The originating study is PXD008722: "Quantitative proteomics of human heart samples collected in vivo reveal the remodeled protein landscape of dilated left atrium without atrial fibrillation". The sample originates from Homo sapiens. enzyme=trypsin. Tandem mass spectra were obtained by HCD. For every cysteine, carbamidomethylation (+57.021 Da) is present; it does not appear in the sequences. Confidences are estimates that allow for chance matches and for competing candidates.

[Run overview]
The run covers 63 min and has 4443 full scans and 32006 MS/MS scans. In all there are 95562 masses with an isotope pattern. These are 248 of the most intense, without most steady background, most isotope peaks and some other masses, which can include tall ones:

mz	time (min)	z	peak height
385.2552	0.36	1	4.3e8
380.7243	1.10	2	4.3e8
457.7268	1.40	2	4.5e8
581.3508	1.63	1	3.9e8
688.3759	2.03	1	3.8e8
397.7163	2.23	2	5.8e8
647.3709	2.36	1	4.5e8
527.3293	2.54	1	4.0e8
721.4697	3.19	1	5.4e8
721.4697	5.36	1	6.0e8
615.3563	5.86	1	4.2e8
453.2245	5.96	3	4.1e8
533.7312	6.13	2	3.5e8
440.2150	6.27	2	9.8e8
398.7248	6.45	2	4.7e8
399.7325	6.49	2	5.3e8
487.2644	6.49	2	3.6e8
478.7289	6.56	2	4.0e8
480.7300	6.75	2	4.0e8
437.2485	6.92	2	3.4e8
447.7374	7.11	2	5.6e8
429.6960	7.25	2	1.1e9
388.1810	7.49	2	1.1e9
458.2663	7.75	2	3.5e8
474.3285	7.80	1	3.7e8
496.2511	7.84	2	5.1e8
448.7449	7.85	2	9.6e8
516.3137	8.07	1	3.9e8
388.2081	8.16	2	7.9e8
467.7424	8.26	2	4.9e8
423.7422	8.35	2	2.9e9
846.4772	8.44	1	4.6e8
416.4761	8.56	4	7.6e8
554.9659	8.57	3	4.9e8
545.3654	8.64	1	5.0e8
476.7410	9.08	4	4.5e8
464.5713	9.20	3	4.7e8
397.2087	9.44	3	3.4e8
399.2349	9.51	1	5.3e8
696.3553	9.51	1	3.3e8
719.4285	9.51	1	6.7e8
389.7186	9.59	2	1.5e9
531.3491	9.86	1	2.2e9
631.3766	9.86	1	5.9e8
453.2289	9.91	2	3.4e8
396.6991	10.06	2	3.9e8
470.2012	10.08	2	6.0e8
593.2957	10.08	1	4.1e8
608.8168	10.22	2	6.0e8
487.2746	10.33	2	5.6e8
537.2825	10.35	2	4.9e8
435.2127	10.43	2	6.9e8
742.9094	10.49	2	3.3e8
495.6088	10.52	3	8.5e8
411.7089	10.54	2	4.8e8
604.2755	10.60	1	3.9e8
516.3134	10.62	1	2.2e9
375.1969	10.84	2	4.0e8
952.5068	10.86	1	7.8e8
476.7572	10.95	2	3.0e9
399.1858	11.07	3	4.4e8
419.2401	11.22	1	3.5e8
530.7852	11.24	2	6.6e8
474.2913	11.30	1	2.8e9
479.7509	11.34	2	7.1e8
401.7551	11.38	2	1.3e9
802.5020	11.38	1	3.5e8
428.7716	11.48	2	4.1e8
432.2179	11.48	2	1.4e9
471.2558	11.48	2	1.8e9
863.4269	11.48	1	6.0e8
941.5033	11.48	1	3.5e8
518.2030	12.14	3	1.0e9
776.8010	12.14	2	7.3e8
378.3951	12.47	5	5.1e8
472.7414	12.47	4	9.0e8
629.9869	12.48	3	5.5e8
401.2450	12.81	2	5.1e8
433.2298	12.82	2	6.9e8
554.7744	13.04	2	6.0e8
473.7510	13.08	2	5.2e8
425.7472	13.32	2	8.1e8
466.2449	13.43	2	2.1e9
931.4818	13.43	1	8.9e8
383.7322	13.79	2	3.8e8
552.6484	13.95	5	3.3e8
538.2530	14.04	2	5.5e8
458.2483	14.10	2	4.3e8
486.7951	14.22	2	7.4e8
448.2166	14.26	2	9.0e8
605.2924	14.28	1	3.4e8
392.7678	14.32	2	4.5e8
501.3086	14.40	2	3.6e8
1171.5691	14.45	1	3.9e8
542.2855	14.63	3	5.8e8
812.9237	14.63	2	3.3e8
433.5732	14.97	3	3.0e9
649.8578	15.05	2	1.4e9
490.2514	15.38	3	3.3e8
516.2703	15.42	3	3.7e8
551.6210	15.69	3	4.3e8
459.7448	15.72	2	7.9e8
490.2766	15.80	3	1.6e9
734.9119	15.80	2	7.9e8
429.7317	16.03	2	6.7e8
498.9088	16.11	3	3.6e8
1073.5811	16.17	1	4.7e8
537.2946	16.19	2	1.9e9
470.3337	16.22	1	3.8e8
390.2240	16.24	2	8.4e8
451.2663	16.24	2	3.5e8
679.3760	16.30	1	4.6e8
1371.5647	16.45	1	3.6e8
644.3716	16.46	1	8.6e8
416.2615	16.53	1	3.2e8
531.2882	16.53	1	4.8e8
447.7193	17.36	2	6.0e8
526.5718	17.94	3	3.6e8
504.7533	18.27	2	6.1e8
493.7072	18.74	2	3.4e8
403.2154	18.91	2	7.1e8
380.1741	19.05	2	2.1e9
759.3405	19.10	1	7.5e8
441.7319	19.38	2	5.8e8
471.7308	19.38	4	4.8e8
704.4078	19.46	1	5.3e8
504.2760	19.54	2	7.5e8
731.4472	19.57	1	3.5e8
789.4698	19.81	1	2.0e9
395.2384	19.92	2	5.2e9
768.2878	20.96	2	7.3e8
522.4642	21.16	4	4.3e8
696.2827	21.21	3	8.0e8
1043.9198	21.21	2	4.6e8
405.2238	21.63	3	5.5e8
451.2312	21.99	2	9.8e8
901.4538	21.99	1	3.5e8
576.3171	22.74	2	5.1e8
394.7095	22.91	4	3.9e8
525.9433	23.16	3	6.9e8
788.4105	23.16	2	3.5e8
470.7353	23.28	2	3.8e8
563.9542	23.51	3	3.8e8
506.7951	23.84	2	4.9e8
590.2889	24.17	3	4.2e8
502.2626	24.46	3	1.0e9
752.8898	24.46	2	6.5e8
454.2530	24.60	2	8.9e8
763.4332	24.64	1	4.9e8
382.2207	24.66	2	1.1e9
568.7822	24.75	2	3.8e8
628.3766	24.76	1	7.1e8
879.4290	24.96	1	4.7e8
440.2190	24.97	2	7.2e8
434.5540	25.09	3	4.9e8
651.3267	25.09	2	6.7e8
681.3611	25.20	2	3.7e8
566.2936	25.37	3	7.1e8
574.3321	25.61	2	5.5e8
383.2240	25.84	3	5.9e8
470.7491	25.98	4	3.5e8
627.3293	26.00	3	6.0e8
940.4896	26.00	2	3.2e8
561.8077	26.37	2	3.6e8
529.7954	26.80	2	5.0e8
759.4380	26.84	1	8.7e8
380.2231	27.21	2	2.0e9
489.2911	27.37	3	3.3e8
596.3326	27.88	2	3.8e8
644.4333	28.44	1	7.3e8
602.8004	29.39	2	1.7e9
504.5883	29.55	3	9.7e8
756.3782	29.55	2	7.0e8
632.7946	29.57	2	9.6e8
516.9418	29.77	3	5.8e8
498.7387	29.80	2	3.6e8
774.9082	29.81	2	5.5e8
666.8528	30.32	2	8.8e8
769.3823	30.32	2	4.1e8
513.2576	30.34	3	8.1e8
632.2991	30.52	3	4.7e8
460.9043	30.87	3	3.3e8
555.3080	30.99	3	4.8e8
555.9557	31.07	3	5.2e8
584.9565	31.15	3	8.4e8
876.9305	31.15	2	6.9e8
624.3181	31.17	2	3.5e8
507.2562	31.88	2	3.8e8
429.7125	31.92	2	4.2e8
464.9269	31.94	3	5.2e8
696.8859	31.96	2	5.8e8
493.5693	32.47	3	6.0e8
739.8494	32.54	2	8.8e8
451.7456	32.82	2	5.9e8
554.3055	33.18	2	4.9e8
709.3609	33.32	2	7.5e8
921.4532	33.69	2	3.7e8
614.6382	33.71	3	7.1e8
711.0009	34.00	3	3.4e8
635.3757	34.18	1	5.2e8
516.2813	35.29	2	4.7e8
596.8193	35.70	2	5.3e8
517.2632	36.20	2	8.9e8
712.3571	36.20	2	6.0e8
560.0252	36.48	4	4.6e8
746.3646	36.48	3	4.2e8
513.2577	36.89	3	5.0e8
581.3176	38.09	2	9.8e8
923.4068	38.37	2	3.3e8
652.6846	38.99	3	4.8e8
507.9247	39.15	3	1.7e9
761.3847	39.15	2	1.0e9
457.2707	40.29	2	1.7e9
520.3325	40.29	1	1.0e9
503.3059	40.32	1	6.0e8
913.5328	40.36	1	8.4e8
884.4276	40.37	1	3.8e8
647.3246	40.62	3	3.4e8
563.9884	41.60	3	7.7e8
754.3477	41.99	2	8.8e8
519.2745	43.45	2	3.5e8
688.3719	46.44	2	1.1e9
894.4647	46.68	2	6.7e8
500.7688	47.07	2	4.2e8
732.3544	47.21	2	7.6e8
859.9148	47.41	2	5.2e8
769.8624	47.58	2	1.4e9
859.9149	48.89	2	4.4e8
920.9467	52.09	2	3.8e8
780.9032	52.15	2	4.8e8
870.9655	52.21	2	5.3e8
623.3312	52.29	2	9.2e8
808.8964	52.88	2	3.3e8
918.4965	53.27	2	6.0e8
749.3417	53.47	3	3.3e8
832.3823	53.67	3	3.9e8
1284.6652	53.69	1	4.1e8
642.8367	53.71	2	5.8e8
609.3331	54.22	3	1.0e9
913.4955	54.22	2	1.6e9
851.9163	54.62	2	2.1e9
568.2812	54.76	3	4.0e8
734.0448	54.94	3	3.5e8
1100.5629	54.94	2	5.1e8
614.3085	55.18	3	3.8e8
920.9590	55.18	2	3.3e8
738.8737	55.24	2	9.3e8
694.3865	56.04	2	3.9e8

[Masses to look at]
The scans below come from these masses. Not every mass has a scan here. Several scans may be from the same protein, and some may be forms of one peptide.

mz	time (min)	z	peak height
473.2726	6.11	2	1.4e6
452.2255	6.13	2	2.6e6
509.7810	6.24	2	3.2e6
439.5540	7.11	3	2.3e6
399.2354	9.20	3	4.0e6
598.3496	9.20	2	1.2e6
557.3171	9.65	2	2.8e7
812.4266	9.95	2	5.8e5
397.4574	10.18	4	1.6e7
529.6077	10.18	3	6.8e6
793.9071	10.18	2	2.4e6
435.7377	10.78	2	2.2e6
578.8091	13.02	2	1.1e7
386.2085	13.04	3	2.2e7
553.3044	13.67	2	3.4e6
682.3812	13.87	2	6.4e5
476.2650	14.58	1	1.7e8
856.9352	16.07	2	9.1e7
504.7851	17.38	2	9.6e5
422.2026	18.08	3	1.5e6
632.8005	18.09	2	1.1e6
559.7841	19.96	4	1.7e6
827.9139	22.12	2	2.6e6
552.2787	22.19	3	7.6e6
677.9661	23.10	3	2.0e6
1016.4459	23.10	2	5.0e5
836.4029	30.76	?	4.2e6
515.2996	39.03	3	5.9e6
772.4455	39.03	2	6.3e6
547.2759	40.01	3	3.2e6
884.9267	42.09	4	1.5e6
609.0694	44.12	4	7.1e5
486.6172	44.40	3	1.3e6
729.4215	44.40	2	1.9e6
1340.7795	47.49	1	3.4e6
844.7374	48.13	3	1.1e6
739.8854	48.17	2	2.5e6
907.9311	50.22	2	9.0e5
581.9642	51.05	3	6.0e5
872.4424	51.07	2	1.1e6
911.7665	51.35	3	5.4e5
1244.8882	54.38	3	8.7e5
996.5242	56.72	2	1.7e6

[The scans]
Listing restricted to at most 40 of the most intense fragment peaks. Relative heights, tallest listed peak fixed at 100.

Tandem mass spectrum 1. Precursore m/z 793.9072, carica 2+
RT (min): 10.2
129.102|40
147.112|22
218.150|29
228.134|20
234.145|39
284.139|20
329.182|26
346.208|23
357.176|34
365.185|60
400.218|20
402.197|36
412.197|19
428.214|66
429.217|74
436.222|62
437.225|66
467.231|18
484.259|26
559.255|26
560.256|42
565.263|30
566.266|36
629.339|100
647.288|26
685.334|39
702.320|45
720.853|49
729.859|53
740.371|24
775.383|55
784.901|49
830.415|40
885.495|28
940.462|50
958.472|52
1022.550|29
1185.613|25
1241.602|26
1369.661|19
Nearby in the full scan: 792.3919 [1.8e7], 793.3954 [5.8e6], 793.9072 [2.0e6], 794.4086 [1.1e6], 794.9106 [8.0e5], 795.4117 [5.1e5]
Fragment ions: 129.102: y1-H2O | 147.112: y1 | 218.150: y2 | 284.139: internal-PW | 329.182: y3-NH3 | 346.208: y3 | 402.197: b4 | 412.197: internal-QPW | 565.263: b5 | 629.339: y5 | 685.334: b11++ | 702.320: b6 | 720.853: b12++ | 729.859: y12++ | 740.371: y6-NH3 | 784.901: p-H2O++ | 830.415: b7 | 885.495: y7 | 940.462: b8-H2O | 958.472: b8 | 1022.550: y8 | 1185.613: y9 | 1241.602: b10 | 1369.661: b11
Top hit: KGTDYHKQPWQAK (very strong)
Source protein: Complement factor B (CFB, P00751)

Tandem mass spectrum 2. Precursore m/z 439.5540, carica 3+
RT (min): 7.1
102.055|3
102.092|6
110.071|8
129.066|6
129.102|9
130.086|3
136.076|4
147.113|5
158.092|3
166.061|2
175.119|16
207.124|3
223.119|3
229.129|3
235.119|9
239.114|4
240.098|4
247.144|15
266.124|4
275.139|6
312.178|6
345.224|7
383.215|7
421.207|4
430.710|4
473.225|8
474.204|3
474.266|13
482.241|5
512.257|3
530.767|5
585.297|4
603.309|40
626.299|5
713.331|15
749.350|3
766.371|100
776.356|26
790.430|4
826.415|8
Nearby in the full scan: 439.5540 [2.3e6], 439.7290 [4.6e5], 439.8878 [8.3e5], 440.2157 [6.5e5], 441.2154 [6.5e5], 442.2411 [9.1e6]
Fragment ions: 102.055: imm(E) | 110.071: imm(H) | 158.092: y1-NH3 | 175.119: y1 | 229.129: a2 | 239.114: b2-H2O | 240.098: b2-NH3 | 312.178: y2 | 383.215: y3 | 473.225: b4-H2O | 482.241: y8++ | 512.257: y4 | 530.767: y9++ | 626.299: y5 | 713.331: y6 | 826.415: y7
Top hit: QQPHISNEAHR (very strong)
Source protein: Protein TANC1 (TANC1, Q9C0D5)

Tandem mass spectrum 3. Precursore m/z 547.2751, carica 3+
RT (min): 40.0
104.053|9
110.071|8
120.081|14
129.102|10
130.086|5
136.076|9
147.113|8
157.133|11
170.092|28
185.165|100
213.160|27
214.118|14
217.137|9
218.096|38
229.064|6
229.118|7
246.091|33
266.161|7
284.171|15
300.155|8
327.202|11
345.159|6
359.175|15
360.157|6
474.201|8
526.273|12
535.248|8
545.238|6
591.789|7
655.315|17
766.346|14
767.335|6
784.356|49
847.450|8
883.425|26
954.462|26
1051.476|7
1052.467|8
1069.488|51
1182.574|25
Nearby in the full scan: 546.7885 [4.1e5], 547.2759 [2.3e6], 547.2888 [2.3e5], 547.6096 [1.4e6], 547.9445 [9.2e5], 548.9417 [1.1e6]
Fragment ions: 104.053: imm(M) | 110.071: imm(H) | 129.102: y1-H2O | 130.086: y1-NH3 | 147.113: y1 | 185.165: a2 | 213.160: b2 | 214.118: internal-VN | 218.096: internal-NM-CO | 229.118: internal-LD | 246.091: internal-NM | 266.161: y2-H2O | 284.171: y2 | 300.155: internal-LDA | 327.202: b3 | 345.159: internal-VNM | 359.175: internal-NML | 360.157: internal-MLD | 474.201: internal-NMLD | 526.273: y4 | 535.248: y9++ | 591.789: y10++ | 655.315: y5 | 766.346: y6-H2O | 767.335: y6-NH3 | 784.356: y6 | 883.425: y7 | 954.462: y8 | 1051.476: y9-H2O | 1052.467: y9-NH3 | 1069.488: y9 | 1182.574: y10
Top hit: LVNMLDAVQ[+0.9840]ENQHK (very strong)
Source protein: Caveolae-associated protein 2 (CAVIN2, O95810)

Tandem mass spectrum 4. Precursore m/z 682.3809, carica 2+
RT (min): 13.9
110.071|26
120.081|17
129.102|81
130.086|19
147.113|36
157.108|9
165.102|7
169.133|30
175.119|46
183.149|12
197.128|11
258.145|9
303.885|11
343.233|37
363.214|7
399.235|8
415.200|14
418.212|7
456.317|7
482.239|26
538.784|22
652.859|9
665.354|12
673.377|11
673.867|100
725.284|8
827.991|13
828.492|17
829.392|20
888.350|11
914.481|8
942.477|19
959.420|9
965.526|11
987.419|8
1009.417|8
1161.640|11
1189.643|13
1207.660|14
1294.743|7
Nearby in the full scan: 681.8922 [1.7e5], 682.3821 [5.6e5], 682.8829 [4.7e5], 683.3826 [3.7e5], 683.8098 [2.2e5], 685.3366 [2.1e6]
Fragment ions: 110.071: imm(H) | 157.108: y1-H2O | 175.119: y1 | 399.235: b3 | 418.212: b7++ | 482.239: b8++ | 538.784: b9++ | 673.377: p-H2O++ | 673.867: p-NH3++ | 965.526: y8 | 1189.643: b10 | 1207.660: y10
Top hit: RLENNHAQLLR (very strong)
Source protein: Caveolae-associated protein 2 (CAVIN2, O95810)

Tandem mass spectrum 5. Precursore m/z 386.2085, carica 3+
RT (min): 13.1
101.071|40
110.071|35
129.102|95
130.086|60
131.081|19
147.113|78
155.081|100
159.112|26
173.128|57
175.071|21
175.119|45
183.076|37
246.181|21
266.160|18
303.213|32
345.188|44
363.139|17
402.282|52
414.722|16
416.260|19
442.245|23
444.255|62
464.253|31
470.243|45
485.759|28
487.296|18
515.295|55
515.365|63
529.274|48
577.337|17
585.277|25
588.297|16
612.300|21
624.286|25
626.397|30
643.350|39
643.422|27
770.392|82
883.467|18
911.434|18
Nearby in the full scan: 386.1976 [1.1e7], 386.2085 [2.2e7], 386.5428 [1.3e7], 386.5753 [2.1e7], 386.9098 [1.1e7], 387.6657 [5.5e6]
Fragment ions: 110.071: imm(H) | 129.102: y1-H2O | 130.086: y1-NH3 | 147.113: y1 | 159.112: a2 | 266.160: y2-H2O | 442.245: y7++ | 485.759: y8++ | 529.274: y9++ | 585.277: y4 | 770.392: y6 | 883.467: y7
Top hit: VSSLGKDWHK (very strong)
Source protein: Cysteine-rich protein 2 (CRIP2, P52943)
Likely interfering peptide: RSTVAQLVKR (3+), giving 175.119: y1 | 303.213: y2 | 345.188: b3 | 402.282: y3 | 444.255: b4 | 515.295: b5 | 515.365: y4 | 643.350: b6 | 643.422: y5

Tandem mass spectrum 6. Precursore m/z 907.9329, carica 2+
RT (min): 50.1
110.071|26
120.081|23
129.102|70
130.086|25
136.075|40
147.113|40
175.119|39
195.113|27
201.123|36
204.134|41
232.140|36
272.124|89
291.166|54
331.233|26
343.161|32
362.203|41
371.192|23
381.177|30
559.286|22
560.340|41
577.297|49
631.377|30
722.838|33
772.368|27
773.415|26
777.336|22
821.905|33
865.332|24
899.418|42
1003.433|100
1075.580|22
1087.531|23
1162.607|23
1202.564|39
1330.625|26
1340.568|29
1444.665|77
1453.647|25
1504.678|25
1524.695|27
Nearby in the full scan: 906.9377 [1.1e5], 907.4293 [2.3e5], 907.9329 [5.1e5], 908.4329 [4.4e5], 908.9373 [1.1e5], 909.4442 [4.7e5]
Fragment ions: 129.102: y1-H2O | 130.086: y1-NH3 | 136.075: imm(Y) | 147.113: y1 | 204.134: y2 | 272.124: b3 | 291.166: y3 | 362.203: y4 | 371.192: b4 | 722.838: y13++ | 772.368: y14++ | 821.905: y15++ | 865.332: b8 | 899.418: p-NH3++ | 1202.564: y11 | 1330.625: y12 | 1340.568: b12 | 1444.665: y13 | 1453.647: b13 | 1524.695: b14
Top hit: GDVVNQDDLYQALASGK plus a sodium ion in place of a proton (+21.982 Da), site not determined (strong)
Source protein: Glyoxylate reductase/hydroxypyruvate reductase (GRHPR, Q9UBQ7)

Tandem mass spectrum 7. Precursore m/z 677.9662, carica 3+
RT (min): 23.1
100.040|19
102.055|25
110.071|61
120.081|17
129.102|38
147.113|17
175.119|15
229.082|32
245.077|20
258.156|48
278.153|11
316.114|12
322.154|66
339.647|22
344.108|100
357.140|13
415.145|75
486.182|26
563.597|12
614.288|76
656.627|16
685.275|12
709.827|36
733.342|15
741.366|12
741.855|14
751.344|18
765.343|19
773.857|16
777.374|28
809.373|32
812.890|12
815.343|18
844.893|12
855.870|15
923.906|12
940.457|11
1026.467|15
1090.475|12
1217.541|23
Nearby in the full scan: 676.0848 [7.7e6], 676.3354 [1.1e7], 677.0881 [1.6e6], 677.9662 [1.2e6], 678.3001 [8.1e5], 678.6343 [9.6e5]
Fragment ions: 100.040: b1 | 102.055: imm(E) | 110.071: imm(H) | 120.081: imm(F) | 175.119: y1 | 229.082: b2 | 245.077: internal-ED | 258.156: y2-CH4SO | 316.114: a3 | 322.154: y2 | 339.647: y6++ | 344.108: b3 | 357.140: internal-PGSD | 415.145: b4 | 486.182: b5 | 563.597: y15+++ | 614.288: y6-CH4SO | 656.627: p-CH4SO+++ | 685.275: b7 | 709.827: y12++ | 741.855: y13-CH4SO++ | 751.344: y7-CH4SO | 765.343: y13-NH3++ | 773.857: y13++ | 777.374: y14-CH4SO++ | 809.373: y14++ | 812.890: y15-CH4SO++ | 815.343: y7 | 844.893: y15++ | 855.870: b16++ | 1090.475: y9 | 1217.541: b11
Top hit: [+42.0106]-GEDAAQAEKFQHPGSDM[+15.9949]R (very strong)
Source protein: Caveolae-associated protein 2 (CAVIN2, O95810)

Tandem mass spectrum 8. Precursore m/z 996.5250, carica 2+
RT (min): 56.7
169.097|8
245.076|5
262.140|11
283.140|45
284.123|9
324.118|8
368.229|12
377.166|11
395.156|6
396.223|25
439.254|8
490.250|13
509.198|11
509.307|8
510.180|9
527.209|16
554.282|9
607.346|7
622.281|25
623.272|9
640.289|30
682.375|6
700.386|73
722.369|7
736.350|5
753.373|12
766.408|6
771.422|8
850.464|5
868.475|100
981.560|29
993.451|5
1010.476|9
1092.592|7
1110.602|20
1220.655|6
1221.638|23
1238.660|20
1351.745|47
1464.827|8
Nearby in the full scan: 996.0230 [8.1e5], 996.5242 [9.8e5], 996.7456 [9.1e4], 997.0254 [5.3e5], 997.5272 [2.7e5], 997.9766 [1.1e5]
Fragment ions: nothing assigned
Top hit: no reliable match

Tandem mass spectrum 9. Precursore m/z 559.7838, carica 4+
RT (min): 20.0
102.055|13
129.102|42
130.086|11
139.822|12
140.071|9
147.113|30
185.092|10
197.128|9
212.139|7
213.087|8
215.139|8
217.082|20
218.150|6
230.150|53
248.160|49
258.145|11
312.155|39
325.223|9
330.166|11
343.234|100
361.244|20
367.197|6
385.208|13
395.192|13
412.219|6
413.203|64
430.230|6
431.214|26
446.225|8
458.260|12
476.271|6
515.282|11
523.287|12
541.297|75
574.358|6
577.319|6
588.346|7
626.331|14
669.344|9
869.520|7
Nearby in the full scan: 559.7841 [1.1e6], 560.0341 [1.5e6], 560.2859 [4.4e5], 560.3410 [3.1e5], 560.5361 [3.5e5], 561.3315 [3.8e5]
Fragment ions: nothing assigned
Top hit: unassigned

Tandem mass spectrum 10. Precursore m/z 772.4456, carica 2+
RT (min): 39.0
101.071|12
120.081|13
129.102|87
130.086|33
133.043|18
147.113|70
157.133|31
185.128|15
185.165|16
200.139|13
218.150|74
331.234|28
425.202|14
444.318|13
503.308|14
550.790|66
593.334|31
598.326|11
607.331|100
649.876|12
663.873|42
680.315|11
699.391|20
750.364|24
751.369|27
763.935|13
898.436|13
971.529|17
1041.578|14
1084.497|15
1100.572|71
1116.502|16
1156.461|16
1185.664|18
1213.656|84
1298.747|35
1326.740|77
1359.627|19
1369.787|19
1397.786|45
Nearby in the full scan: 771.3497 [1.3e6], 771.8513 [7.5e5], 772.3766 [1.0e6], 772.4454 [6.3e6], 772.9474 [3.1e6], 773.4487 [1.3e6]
Fragment ions: 120.081: imm(F) | 129.102: y1-H2O | 130.086: y1-NH3 | 147.113: y1 | 157.133: internal-LA-CO | 185.128: internal-LA | 200.139: y2-H2O | 218.150: y2 | 331.234: y3 | 444.318: y4 | 503.308: b4 | 550.790: b9++ | 598.326: b10-H2O++ | 607.331: b10++ | 663.873: b11++ | 699.391: b12++ | 763.935: p-NH3++ | 971.529: b8 | 1041.578: y9 | 1100.572: b9 | 1185.664: a10 | 1213.656: b10 | 1298.747: a11 | 1326.740: b11 | 1369.787: a12 | 1397.786: b12
Top hit: FKARPELEELLAK (very strong)
Source protein: Large ribosomal subunit protein mL48 (MRPL48, Q96GC5)

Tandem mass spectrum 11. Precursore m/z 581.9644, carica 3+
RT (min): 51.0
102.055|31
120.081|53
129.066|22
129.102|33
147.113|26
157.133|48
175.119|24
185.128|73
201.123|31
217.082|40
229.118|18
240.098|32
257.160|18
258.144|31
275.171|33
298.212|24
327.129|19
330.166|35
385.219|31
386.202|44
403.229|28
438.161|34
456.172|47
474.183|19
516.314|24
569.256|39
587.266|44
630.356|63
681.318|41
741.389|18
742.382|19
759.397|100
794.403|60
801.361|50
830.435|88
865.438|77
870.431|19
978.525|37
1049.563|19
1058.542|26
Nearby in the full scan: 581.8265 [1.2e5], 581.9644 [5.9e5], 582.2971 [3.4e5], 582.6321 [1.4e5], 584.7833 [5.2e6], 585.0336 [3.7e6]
Fragment ions: 102.055: a1 | 129.102: y1-H2O | 147.113: y1 | 157.133: internal-LA-CO | 185.128: internal-LA | 201.123: internal-DL-CO | 217.082: internal-SE | 229.118: internal-DL | 240.098: b2-H2O | 257.160: y2-H2O | 258.144: y2-NH3 | 275.171: y2 | 327.129: b3-H2O | 330.166: internal-SEL | 385.219: y3-H2O | 386.202: y3-NH3 | 403.229: y3 | 456.172: b4-H2O | 474.183: b4 | 516.314: y4 | 569.256: b5-H2O | 587.266: b5 | 630.356: y5 | 741.389: y6-H2O | 759.397: y6 | 801.361: b7 | 830.435: y7 | 1058.542: y9
Top hit: EQSELVDLAENIQQK (very strong)
Source protein: Conserved oligomeric Golgi complex subunit 3 (COG3, Q96JB2)

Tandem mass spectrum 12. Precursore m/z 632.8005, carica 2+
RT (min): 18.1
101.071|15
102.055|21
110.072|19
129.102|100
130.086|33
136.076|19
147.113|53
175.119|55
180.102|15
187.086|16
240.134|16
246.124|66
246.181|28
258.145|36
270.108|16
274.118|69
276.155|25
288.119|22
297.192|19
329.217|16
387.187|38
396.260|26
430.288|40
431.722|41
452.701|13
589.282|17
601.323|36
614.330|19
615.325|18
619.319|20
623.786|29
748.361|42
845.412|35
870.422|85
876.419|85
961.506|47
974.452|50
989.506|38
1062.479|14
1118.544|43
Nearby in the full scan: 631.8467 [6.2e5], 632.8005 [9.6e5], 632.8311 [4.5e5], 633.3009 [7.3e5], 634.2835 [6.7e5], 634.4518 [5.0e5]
Fragment ions: 102.055: imm(E) | 175.119: y1 | 246.124: a2 | 274.118: b2 | 430.288: y3 | 431.722: y7++ | 589.282: y9++ | 615.325: y5-NH3 | 845.412: y7-NH3 | 974.452: y8-NH3
Top hit: SWETESDRVR (very strong)
Source protein: Ubiquitin carboxyl-terminal hydrolase 24 (USP24, Q9UPU5)

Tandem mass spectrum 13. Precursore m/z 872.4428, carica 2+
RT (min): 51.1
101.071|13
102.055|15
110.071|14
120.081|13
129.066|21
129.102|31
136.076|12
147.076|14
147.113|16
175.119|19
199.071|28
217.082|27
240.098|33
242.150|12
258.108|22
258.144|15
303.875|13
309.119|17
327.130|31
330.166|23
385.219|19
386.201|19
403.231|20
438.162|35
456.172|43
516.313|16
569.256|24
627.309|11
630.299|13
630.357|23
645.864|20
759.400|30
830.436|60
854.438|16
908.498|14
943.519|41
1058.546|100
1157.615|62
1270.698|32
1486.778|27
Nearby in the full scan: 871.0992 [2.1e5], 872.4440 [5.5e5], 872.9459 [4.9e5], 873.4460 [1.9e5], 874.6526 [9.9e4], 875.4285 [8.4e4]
The same neutral mass as scan 11, in a different charge state and at about the same time. Recurring here: scan 11's y1, y3, y4, y5, y6, y7 and y9.
Fragment ions: 101.071: imm(Q) | 102.055: a1 | 129.102: y1-H2O | 147.113: y1 | 199.071: internal-SE-H2O | 217.082: internal-SE | 240.098: b2-H2O | 242.150: internal-IQ | 258.108: b2 | 258.144: y2-NH3 | 327.130: b3-H2O | 330.166: internal-SEL | 385.219: y3-H2O | 386.201: y3-NH3 | 403.231: y3 | 456.172: b4-H2O | 516.313: y4 | 569.256: b5-H2O | 630.357: y5 | 759.400: y6 | 830.436: y7 | 943.519: y8 | 1058.546: y9 | 1157.615: y10 | 1270.698: y11 | 1486.778: y13
Top hit: EQSELVDLAENIQQK (very strong)
Source protein: Conserved oligomeric Golgi complex subunit 3 (COG3, Q96JB2)

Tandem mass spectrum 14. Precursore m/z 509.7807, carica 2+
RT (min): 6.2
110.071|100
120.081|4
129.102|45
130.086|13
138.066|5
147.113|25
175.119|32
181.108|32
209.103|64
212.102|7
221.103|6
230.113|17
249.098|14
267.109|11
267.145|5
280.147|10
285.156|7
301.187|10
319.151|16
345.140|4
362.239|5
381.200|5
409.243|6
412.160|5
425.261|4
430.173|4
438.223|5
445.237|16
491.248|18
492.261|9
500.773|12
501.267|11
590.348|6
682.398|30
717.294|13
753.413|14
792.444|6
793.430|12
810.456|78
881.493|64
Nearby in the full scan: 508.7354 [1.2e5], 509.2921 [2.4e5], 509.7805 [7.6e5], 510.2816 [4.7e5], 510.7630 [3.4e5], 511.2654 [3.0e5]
Fragment ions: 110.071: imm(H) | 175.119: y1 | 181.108: a2 | 209.103: b2 | 319.151: b3-H2O | 425.261: y3 | 500.773: p-H2O++ | 501.267: p-NH3++ | 682.398: y6 | 792.444: y7-H2O | 793.430: y7-NH3 | 810.456: y7 | 881.493: y8
Top hit: HAQGTVLHR (very strong)
Source protein: Isoform 3 of Coronin-7 (CORO7, P57737-3) (or a close relative)

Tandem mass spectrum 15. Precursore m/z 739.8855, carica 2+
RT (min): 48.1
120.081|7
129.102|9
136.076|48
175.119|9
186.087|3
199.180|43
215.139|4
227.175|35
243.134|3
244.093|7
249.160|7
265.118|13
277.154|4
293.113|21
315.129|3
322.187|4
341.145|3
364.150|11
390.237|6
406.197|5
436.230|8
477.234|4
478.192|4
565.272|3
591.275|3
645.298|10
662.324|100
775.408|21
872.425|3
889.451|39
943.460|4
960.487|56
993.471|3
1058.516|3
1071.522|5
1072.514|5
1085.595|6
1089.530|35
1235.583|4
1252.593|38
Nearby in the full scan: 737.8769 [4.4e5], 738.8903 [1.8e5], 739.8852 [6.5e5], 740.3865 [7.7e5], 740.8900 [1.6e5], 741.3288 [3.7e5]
Fragment ions: 120.081: imm(F) | 136.076: imm(Y) | 175.119: y1 | 186.087: internal-AN | 199.180: a2 | 227.175: b2 | 244.093: internal-EN | 249.160: internal-LY-CO | 265.118: internal-YE-CO | 277.154: internal-LY | 293.113: internal-YE | 315.129: internal-EAN | 322.187: y2 | 341.145: internal-PEN | 364.150: internal-YEA | 390.237: b3 | 406.197: internal-LYE | 436.230: y3 | 477.234: internal-LYEA | 478.192: internal-YEAN | 565.272: y4 | 645.298: y5-NH3 | 662.324: y5 | 775.408: y6 | 872.425: y7-NH3 | 889.451: y7 | 943.460: y8-NH3 | 960.487: y8 | 1071.522: y9-H2O | 1072.514: y9-NH3 | 1089.530: y9 | 1252.593: y10
Top hit: LLYEANLPENFR (very strong)
Source protein: Stromal membrane-associated protein 1 (SMAP1, Q8IYB5)

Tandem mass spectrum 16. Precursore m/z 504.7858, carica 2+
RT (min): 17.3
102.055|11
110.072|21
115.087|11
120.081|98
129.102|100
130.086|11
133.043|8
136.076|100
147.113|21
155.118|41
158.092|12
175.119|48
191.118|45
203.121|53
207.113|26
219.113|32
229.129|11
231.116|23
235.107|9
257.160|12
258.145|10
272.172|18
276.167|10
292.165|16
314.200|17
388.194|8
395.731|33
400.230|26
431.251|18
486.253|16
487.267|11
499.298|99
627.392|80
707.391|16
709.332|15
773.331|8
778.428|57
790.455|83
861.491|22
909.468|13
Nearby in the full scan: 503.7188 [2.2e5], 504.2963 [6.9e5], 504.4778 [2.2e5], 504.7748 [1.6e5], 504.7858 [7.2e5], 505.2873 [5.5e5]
Fragment ions: 120.081: imm(F) | 136.076: imm(Y) | 158.092: y1-NH3 | 175.119: y1 | 191.118: a2 | 207.113: internal-AY-CO | 219.113: b2 | 235.107: internal-AY | 272.172: y2 | 292.165: internal-YK | 314.200: y5++ | 395.731: y6++ | 400.230: y3 | 431.251: y7++ | 499.298: y4 | 627.392: y5 | 790.455: y6 | 861.491: y7
Top hit: FAYKVQPR (very strong)
Source protein: Mitochondrial pyruvate carrier 1 (MPC1, Q9Y5U8)

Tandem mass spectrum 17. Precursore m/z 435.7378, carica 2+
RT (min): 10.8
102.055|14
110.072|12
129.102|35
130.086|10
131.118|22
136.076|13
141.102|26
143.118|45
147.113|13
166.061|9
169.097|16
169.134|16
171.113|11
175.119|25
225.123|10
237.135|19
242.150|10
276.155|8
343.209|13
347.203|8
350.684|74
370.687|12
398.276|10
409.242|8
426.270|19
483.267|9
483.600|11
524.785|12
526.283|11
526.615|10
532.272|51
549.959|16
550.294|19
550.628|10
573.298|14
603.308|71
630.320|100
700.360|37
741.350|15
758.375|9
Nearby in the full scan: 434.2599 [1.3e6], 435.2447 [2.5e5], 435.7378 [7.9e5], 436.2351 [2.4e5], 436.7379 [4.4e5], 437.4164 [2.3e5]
Fragment ions: 102.055: imm(E) | 129.102: y1-H2O | 130.086: y1-NH3 | 143.118: a2 | 147.113: y1 | 171.113: b2 | 276.155: y2 | 350.684: y7++ | 532.272: y5 | 603.308: y6 | 700.360: y7
Top hit: GLPAGAQEK (very strong)
Source protein: Perilipin-5 (PLIN5, Q00G26)

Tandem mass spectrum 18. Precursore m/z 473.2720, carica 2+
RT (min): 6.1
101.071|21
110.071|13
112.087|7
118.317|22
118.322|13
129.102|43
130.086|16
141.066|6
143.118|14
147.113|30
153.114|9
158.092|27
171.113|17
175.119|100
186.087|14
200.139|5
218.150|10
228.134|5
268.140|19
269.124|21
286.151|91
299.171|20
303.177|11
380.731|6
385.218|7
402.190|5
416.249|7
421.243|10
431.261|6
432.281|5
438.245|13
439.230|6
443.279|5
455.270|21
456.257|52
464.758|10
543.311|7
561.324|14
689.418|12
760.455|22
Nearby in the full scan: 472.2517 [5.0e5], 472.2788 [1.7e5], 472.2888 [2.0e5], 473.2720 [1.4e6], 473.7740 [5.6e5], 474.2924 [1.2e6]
Fragment ions: 129.102: y1-H2O | 130.086: y1-NH3 | 147.113: y1 | 158.092: a2 | 186.087: b2 | 200.139: y2-H2O | 218.150: y2 | 380.731: y7++ | 385.218: b4 | 416.249: y8++ | 432.281: y4 | 464.758: p-NH3++ | 543.311: y5-H2O | 561.324: y5 | 689.418: y6 | 760.455: y7
Top hit: NAAKETLAK (very strong)
Source protein: Copine-2 (CPNE2, Q96FN4)

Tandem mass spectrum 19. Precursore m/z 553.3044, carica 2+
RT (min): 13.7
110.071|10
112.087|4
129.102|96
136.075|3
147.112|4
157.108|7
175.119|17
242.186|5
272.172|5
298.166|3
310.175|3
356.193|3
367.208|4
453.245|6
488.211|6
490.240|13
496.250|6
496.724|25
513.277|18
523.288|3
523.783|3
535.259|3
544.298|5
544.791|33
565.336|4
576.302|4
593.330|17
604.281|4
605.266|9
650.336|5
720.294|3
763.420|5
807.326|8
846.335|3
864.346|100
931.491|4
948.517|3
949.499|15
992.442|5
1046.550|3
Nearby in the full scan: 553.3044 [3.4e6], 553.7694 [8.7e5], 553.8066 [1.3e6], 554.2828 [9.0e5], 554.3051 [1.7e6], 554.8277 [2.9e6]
Fragment ions: 110.071: imm(H) | 112.087: imm(R-NH3) | 157.108: y1-H2O | 175.119: y1 | 496.250: y5-NH3 | 513.277: y5 | 544.298: p-H2O++ | 544.791: p-NH3++ | 565.336: a4 | 576.302: b4-NH3 | 593.330: b4 | 650.336: y6 | 763.420: y7 | 931.491: b8 | 949.499: y8
Top hit: RWIHPPSGR (very strong)
Source protein: Adenylate kinase 4, mitochondrial (AK4, P27144)
Likely interfering peptide: LKGSDDWER (2+), giving 242.186: b2 | 490.240: y3 | 605.266: y4 | 720.294: y5 | 807.326: y6 | 864.346: y7 | 992.442: y8

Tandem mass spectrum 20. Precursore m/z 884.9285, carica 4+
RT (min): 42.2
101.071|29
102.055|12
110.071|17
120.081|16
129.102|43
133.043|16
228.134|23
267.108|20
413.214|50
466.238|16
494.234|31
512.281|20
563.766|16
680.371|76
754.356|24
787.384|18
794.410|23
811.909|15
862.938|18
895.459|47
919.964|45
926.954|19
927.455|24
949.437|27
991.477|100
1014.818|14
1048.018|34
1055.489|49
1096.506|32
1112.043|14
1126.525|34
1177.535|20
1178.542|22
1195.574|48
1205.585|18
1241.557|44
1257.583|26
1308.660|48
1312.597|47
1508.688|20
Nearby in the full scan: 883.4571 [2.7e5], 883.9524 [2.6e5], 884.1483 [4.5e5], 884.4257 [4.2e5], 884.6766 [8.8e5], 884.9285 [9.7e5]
Fragment ions: 101.071: imm(Q) | 102.055: imm(E) | 110.071: imm(H) | 120.081: imm(F) | 129.102: y1-H2O | 133.043: imm(C(cam)) | 228.134: b2 | 267.108: internal-EH | 413.214: y3 | 466.238: a4 | 494.234: b4 | 512.281: y4 | 563.766: y10++ | 680.371: y6 | 794.410: y7 | 811.909: b15++ | 895.459: y8 | 926.954: b17++ | 927.455: b17++ iso1 | 949.437: b9 | 991.477: b18++ | 1048.018: b19++ | 1055.489: y9 | 1096.506: b10 | 1112.043: b20++ | 1126.525: y10 | 1178.542: b11-NH3 | 1195.574: b11 | 1241.557: y11 | 1308.660: b12 | 1312.597: y12
Top hit: VQEHPASAEFVLKGETEELQAN[+0.9840]ACTNPAVHEK picked at isotope +2 (strong)
Source protein: Ubiquinone biosynthesis O-methyltransferase, mitochondrial (COQ3, Q9NZJ6)

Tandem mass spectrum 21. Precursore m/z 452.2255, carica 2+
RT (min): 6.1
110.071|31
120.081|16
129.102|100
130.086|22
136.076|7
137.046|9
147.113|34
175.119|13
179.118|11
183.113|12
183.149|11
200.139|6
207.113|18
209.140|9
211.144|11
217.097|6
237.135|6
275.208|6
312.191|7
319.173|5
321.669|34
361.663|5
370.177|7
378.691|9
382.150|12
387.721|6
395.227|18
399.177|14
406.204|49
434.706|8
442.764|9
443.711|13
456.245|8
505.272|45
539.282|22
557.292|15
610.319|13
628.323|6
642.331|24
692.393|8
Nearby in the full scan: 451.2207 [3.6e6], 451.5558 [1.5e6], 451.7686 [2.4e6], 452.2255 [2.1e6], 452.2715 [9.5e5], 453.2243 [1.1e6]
Fragment ions: 110.071: imm(H) | 120.081: imm(F) | 175.119: y1 | 209.140: internal-HV-CO | 237.135: internal-HV | 319.173: y3 | 321.669: y6++ | 370.177: y7-NH3++ | 378.691: y7++ | 382.150: b3-NH3 | 399.177: b3 | 406.204: y4 | 443.711: p-NH3++ | 505.272: y5 | 642.331: y6
Top hit: FNHVSGSR (very strong)
Source protein: TBC1 domain family member 1 (TBC1D1, Q86TI0)

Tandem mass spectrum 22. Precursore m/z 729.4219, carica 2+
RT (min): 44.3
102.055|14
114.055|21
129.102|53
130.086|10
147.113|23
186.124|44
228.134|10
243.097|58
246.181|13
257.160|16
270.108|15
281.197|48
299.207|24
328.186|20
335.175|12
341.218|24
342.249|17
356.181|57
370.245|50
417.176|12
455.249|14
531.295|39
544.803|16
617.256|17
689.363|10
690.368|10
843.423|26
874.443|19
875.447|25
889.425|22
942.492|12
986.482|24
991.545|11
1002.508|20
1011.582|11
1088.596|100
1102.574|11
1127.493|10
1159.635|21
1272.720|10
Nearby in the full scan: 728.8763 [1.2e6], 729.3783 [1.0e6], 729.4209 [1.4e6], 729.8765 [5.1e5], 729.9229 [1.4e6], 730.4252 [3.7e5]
Fragment ions: 102.055: imm(E) | 129.102: y1-H2O | 130.086: y1-NH3 | 147.113: y1 | 186.124: b2 | 246.181: y2 | 281.197: b3-H2O | 299.207: b3 | 342.249: a4 | 370.245: b4 | 417.176: internal-PGFD | 544.803: y10++ | 617.256: internal-PGFDAE | 991.545: y9 | 1088.596: y10 | 1159.635: y11 | 1272.720: y12
Top hit: GKLAPGFDAELIVK (very strong)
Source protein: Peptidyl-prolyl cis-trans isomerase FKBP9 (FKBP9, O95302) (or a close relative)

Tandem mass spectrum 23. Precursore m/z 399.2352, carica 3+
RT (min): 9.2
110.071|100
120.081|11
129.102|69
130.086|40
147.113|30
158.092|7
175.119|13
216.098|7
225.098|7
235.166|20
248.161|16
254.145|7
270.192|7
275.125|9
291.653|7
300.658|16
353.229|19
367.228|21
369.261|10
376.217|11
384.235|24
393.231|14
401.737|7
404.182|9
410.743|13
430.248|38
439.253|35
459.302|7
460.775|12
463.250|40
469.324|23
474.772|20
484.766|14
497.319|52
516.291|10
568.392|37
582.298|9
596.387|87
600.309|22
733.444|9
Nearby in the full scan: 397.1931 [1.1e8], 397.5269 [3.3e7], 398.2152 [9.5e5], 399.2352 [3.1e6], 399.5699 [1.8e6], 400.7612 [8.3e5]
Fragment ions: 110.071: imm(H) | 129.102: y1-H2O | 130.086: y1-NH3 | 147.113: y1 | 216.098: internal-SGA | 225.098: internal-HS | 248.161: y2 | 270.192: b2 | 291.653: y6-H2O++ | 300.658: y6++ | 367.228: b6++ | 376.217: y4 | 384.235: b3 | 393.231: p-H2O+++ | 401.737: b7-H2O++ | 410.743: b7++ | 430.248: b8-H2O++ | 439.253: b8++ | 463.250: y5 | 469.324: a4 | 474.772: b9++ | 497.319: b4 | 516.291: b10-H2O++ | 568.392: a5 | 582.298: y6-H2O | 596.387: b5 | 600.309: y6 | 733.444: b6
Top hit: LRNLVHSGATK (very strong)
Source protein: Bleomycin hydrolase (BLMH, Q13867)

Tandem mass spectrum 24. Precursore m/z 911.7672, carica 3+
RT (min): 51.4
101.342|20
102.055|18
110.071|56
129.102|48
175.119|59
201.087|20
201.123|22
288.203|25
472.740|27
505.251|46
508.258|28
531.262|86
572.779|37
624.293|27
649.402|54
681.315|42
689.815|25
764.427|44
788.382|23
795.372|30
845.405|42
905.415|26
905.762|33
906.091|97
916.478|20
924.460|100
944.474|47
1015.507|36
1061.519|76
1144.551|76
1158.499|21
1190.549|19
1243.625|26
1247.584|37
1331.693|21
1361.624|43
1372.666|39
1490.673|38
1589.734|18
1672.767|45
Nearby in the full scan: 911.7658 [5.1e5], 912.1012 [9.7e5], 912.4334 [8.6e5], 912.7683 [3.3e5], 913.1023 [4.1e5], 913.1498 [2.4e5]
Fragment ions: 102.055: imm(E) | 110.071: imm(H) | 175.119: y1 | 201.087: internal-AE | 288.203: y2 | 472.740: b8++ | 505.251: b4 | 508.258: b9++ | 531.262: y8++ | 572.779: b10++ | 624.293: y10++ | 649.402: y5 | 681.315: y11++ | 764.427: y6 | 788.382: b6 | 795.372: y13++ | 845.405: b7 | 905.415: b16++ | 905.762: p-H2O+++ | 906.091: p-NH3+++ | 916.478: a8 | 924.460: y7 | 944.474: b8 | 1015.507: b9 | 1061.519: y8 | 1144.551: b10 | 1158.499: b20-NH3++ | 1190.549: y9 | 1243.625: b11 | 1247.584: y10 | 1361.624: y11 | 1372.666: b12 | 1490.673: y12 | 1589.734: y13 | 1672.767: b15
Top hit: GRQYPWGVAEVENGEHCDFTILR (very strong)
Source protein: Septin-7 (SEPTIN7, Q16181)

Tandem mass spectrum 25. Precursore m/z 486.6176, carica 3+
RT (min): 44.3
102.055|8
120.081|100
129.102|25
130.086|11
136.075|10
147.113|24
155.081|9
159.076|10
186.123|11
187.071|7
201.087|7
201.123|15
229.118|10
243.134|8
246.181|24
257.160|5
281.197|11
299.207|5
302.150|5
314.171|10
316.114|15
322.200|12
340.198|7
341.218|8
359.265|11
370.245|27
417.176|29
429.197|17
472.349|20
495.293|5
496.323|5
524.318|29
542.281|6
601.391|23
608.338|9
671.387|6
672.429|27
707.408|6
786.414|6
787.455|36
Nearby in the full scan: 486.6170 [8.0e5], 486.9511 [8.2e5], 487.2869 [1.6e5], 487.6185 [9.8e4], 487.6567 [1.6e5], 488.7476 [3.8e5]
The same neutral mass as scan 22, in a different charge state and at about the same time. Recurring here: that scan's b2, b3, b4, y1 and y2.
Fragment ions: 102.055: imm(E) | 120.081: imm(F) | 129.102: y1-H2O | 130.086: y1-NH3 | 147.113: y1 | 155.081: internal-PG | 159.076: internal-DA-CO | 186.123: b2 | 187.071: internal-DA | 201.087: internal-AE | 243.134: internal-EL | 246.181: y2 | 281.197: b3-H2O | 299.207: b3 | 302.150: internal-PGF | 314.171: internal-AEL | 316.114: internal-DAE | 359.265: y3 | 370.245: b4 | 417.176: internal-PGFD | 429.197: internal-DAEL | 472.349: y4 | 496.323: a6 | 524.318: b6 | 601.391: y5 | 671.387: b7 | 672.429: y6 | 786.414: b8 | 787.455: y7
Top hit: GKLAPGFDAELIVK (very strong)
Source protein: Peptidyl-prolyl cis-trans isomerase FKBP9 (FKBP9, O95302) (or a close relative)

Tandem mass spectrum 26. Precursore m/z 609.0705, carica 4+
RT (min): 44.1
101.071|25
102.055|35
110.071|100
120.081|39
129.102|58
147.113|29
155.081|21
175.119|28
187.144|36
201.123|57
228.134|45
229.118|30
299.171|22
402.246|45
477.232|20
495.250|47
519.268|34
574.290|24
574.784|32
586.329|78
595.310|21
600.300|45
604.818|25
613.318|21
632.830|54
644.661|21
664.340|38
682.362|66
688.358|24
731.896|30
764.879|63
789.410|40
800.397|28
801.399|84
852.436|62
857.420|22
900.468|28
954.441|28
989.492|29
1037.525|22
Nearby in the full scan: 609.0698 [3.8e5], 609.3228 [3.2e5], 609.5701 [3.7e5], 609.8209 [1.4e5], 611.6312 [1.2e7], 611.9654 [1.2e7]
Fragment ions: 101.071: a1 | 102.055: imm(E) | 110.071: imm(H) | 120.081: imm(F) | 175.119: y1 | 228.134: internal-VQ | 402.246: y4 | 477.232: b8-H2O++ | 519.268: y9++ | 574.290: y10-H2O++ | 574.784: y10-NH3++ | 595.310: b5-H2O | 613.318: b5 | 632.830: y11++ | 664.340: y6 | 682.362: y12++ | 688.358: y18+++ | 731.896: y13++ | 789.410: y14++ | 801.399: y7 | 900.468: y8 | 954.441: b8-NH3 | 1037.525: y9
Top hit: QEILEN[+0.9840]KDVVVQHVHFDGLGR (moderate); alternatively QEILENKDVVVQHVHFDGLGR picked at isotope +1 (very weak)
Either deamidation, or the instrument picked a heavier isotope.
Source protein: Sorting and assembly machinery component 50 homolog (SAMM50, Q9Y512)

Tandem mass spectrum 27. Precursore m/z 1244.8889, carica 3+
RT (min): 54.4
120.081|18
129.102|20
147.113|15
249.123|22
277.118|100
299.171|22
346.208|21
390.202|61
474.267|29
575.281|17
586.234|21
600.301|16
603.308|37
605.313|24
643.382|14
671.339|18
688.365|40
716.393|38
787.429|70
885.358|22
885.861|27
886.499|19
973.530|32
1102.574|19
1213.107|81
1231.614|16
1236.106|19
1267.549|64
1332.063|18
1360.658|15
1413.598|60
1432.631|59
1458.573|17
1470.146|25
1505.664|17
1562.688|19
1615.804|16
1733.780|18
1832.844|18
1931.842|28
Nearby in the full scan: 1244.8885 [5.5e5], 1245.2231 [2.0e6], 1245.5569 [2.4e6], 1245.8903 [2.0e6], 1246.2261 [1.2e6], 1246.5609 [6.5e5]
Fragment ions: 129.102: y1-H2O | 147.113: y1 | 346.208: y3 | 474.267: y4 | 603.308: y5 | 716.393: y6 | 787.429: y7 | 885.358: b17-H2O++ | 885.861: b17-NH3++ | 886.499: y8 | 973.530: y9 | 1102.574: y10 | 1231.614: y11 | 1360.658: y12 | 1458.573: b14 | 1733.780: y15 | 1832.844: y16
Top hit: ATSRGSNSGMDS[+79.9663]NIDLTIVEDEEEESVALEQAQK (very weak); alternatively ATSRGSNS[+79.9663]GMDSNIDLTIVEDEEEESVALEQAQK (very weak); alternatively ATSRGS[+79.9663]NSGMDSNIDLTIVEDEEEESVALEQAQK (very weak); alternatively ATS[+79.9663]RGSNSGMDSNIDLTIVEDEEEESVALEQAQK (very weak)
Same sequence; the site is what is uncertain.
Source protein: Caveolae-associated protein 2 (CAVIN2, O95810)

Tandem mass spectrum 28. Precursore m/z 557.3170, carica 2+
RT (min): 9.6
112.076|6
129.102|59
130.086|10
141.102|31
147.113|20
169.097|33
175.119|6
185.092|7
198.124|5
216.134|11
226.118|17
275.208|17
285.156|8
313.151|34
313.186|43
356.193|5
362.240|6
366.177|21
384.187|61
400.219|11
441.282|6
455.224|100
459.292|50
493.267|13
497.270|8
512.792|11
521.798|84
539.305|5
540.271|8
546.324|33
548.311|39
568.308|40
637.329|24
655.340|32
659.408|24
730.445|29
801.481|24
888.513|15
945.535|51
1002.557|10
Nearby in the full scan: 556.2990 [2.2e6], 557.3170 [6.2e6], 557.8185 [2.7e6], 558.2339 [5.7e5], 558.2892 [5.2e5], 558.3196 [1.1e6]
Fragment ions: 129.102: y1-H2O | 130.086: y1-NH3 | 147.113: y1 | 216.134: a2 | 226.118: b2-H2O | 275.208: y2 | 493.267: y8++ | 548.311: p-H2O++
Top hit: KDQQLEPKK (weak)
Source protein: Stromal membrane-associated protein 1 (SMAP1, Q8IYB5), if the peptide is right

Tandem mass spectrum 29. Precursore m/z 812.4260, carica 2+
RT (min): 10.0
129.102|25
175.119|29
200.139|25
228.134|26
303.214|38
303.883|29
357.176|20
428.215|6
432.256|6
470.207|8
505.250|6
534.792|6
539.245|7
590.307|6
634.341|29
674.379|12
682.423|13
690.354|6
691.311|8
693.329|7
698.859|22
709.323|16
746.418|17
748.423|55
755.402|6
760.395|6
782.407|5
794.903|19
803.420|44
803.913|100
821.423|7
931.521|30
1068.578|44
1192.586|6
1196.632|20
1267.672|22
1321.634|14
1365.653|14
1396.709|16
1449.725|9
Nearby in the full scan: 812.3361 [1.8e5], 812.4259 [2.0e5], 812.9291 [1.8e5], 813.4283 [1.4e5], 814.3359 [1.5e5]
Fragment ions: 175.119: y1 | 200.139: a2 | 228.134: b2 | 303.214: y2 | 357.176: b3 | 428.215: b4 | 432.256: y3 | 534.792: y8++ | 539.245: b5-NH3 | 590.307: y9-NH3++ | 634.341: y10++ | 674.379: y5 | 690.354: y11-NH3++ | 693.329: b6 | 698.859: y11++ | 755.402: y12++ | 803.420: y6 | 803.913: p-NH3++ | 821.423: b7 | 931.521: y7 | 1068.578: y8 | 1192.586: b10 | 1196.632: y9 | 1267.672: y10 | 1321.634: b11 | 1396.709: y11 | 1449.725: b12
Top hit: NLEAQHKELEEKR (very strong)
Source protein: Septin-7 (SEPTIN7, Q16181)

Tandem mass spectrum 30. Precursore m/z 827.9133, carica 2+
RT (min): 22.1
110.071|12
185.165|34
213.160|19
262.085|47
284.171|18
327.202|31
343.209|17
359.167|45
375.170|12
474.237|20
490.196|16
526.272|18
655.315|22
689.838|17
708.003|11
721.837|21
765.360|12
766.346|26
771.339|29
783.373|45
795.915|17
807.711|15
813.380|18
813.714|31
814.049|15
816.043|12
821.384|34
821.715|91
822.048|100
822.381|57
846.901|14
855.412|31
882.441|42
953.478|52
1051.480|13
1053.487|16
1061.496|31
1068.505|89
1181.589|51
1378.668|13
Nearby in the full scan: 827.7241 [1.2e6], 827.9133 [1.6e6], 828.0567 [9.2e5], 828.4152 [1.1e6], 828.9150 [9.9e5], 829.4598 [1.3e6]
Compared with scan 3, the neutral mass is about 15.01 Da heavier. Shared peaks include that scan's b2, b3, y2, y4 and y5.
Fragment ions: 110.071: imm(H) | 185.165: a2 | 213.160: b2 | 262.085: internal-NM[+15.9949] | 284.171: y2 | 327.202: b3 | 375.170: internal-NM[+15.9949]L | 474.237: b4 | 490.196: internal-NM[+15.9949]LD | 526.272: y4 | 655.315: y5 | 689.838: y12-CH4SO++ | 721.837: y12++ | 765.360: y6-H2O | 766.346: y6-NH3 | 783.373: y6 | 795.915: p-CH4SO++ | 882.441: y7 | 953.478: y8 | 1051.480: y9-NH3 | 1068.505: y9 | 1181.589: y10 | 1378.668: y12-CH4SO
Top hit: LVNM[+15.9949]LDAVQENQHK (very strong)
Source protein: Caveolae-associated protein 2 (CAVIN2, O95810)

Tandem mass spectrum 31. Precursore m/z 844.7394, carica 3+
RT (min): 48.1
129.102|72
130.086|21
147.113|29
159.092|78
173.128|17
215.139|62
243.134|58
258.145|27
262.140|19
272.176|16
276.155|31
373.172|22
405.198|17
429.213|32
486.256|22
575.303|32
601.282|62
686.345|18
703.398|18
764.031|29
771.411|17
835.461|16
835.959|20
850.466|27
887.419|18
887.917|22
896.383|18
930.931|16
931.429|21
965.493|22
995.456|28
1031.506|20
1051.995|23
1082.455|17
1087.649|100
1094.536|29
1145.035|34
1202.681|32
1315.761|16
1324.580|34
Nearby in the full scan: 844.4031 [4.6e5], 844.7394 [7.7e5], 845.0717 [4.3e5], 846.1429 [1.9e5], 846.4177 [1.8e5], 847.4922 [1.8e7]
Fragment ions: nothing assigned
Top hit: unknown

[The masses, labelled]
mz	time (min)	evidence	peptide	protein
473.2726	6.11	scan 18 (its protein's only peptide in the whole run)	NAAKETLAK	CPNE2 (rests on one peptide)
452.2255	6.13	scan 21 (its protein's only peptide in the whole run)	FNHVSGSR	TBC1D1 (rests on one peptide)
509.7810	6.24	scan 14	HAQGTVLHR	CORO7 (or a close relative)
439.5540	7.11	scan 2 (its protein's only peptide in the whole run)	QQPHISNEAHR	TANC1 (rests on one peptide)
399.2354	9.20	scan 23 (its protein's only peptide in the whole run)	LRNLVHSGATK	BLMH (rests on one peptide)
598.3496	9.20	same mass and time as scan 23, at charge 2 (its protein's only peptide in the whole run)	LRNLVHSGATK	BLMH (rests on one peptide)
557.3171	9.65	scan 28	KDQQLEPKK (uncertain)	SMAP1, if the peptide is right
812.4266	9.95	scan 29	NLEAQHKELEEKR	SEPTIN7
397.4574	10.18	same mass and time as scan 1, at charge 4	KGTDYHKQPWQAK	CFB
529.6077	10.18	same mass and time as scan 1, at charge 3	KGTDYHKQPWQAK	CFB
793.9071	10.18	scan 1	KGTDYHKQPWQAK	CFB
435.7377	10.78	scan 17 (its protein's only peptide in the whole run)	GLPAGAQEK	PLIN5 (rests on one peptide)
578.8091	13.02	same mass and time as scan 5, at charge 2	VSSLGKDWHK	CRIP2
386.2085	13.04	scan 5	VSSLGKDWHK	CRIP2
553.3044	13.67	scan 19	RWIHPPSGR	AK4
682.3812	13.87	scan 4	RLENNHAQLLR	CAVIN2
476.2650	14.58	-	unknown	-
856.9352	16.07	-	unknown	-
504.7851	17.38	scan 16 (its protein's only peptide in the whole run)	FAYKVQPR	MPC1 (rests on one peptide)
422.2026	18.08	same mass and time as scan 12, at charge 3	SWETESDRVR	USP24
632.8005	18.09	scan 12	SWETESDRVR	USP24
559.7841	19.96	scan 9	unknown	-
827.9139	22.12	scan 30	LVNM[+15.9949]LDAVQENQHK	CAVIN2
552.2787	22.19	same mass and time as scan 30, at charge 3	LVNM[+15.9949]LDAVQENQHK	CAVIN2
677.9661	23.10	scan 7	[+42.0106]-GEDAAQAEKFQHPGSDM[+15.9949]R	CAVIN2
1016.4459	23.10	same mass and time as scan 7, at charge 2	[+42.0106]-GEDAAQAEKFQHPGSDM[+15.9949]R	CAVIN2
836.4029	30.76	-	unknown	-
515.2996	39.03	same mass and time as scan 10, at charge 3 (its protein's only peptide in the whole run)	FKARPELEELLAK	MRPL48 (rests on one peptide)
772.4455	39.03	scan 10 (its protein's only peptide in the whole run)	FKARPELEELLAK	MRPL48 (rests on one peptide)
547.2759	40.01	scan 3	LVNMLDAVQ[+0.9840]ENQHK	CAVIN2
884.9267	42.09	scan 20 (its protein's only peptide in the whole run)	VQEHPASAEFVLKGETEELQAN[+0.9840]ACTNPAVHEK picked at isotope +2	COQ3 (rests on one peptide)
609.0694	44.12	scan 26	QEILEN[+0.9840]KDVVVQHVHFDGLGR (uncertain)	SAMM50
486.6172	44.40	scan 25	GKLAPGFDAELIVK	FKBP9 (or a close relative)
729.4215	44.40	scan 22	GKLAPGFDAELIVK	FKBP9 (or a close relative)
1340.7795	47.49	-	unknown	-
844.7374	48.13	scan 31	unknown	-
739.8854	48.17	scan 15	LLYEANLPENFR	SMAP1
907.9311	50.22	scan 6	GDVVNQDDLYQALASGK, carrying a sodium ion in place of a proton (+21.982 Da) at an undetermined site	GRHPR
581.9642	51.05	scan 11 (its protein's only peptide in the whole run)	EQSELVDLAENIQQK	COG3 (rests on one peptide)
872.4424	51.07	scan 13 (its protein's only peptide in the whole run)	EQSELVDLAENIQQK	COG3 (rests on one peptide)
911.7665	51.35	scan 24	GRQYPWGVAEVENGEHCDFTILR	SEPTIN7
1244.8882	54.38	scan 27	ATSRGSNSGMDS[+79.9663]NIDLTIVEDEEEESVALEQAQK (site uncertain)	CAVIN2
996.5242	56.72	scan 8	unknown	-

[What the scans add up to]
- Scans 3, 4, 7, 27 and 30: 4 peptides of Caveolae-associated protein 2 (CAVIN2, O95810). These scans cover residues 2-19, 65-78, 141-151 and 359-392 of its 425 residues.
- Scans 24 and 29: 2 peptides of Septin-7 (SEPTIN7, Q16181). These scans cover residues 264-286 and 389-401 of its 437 residues.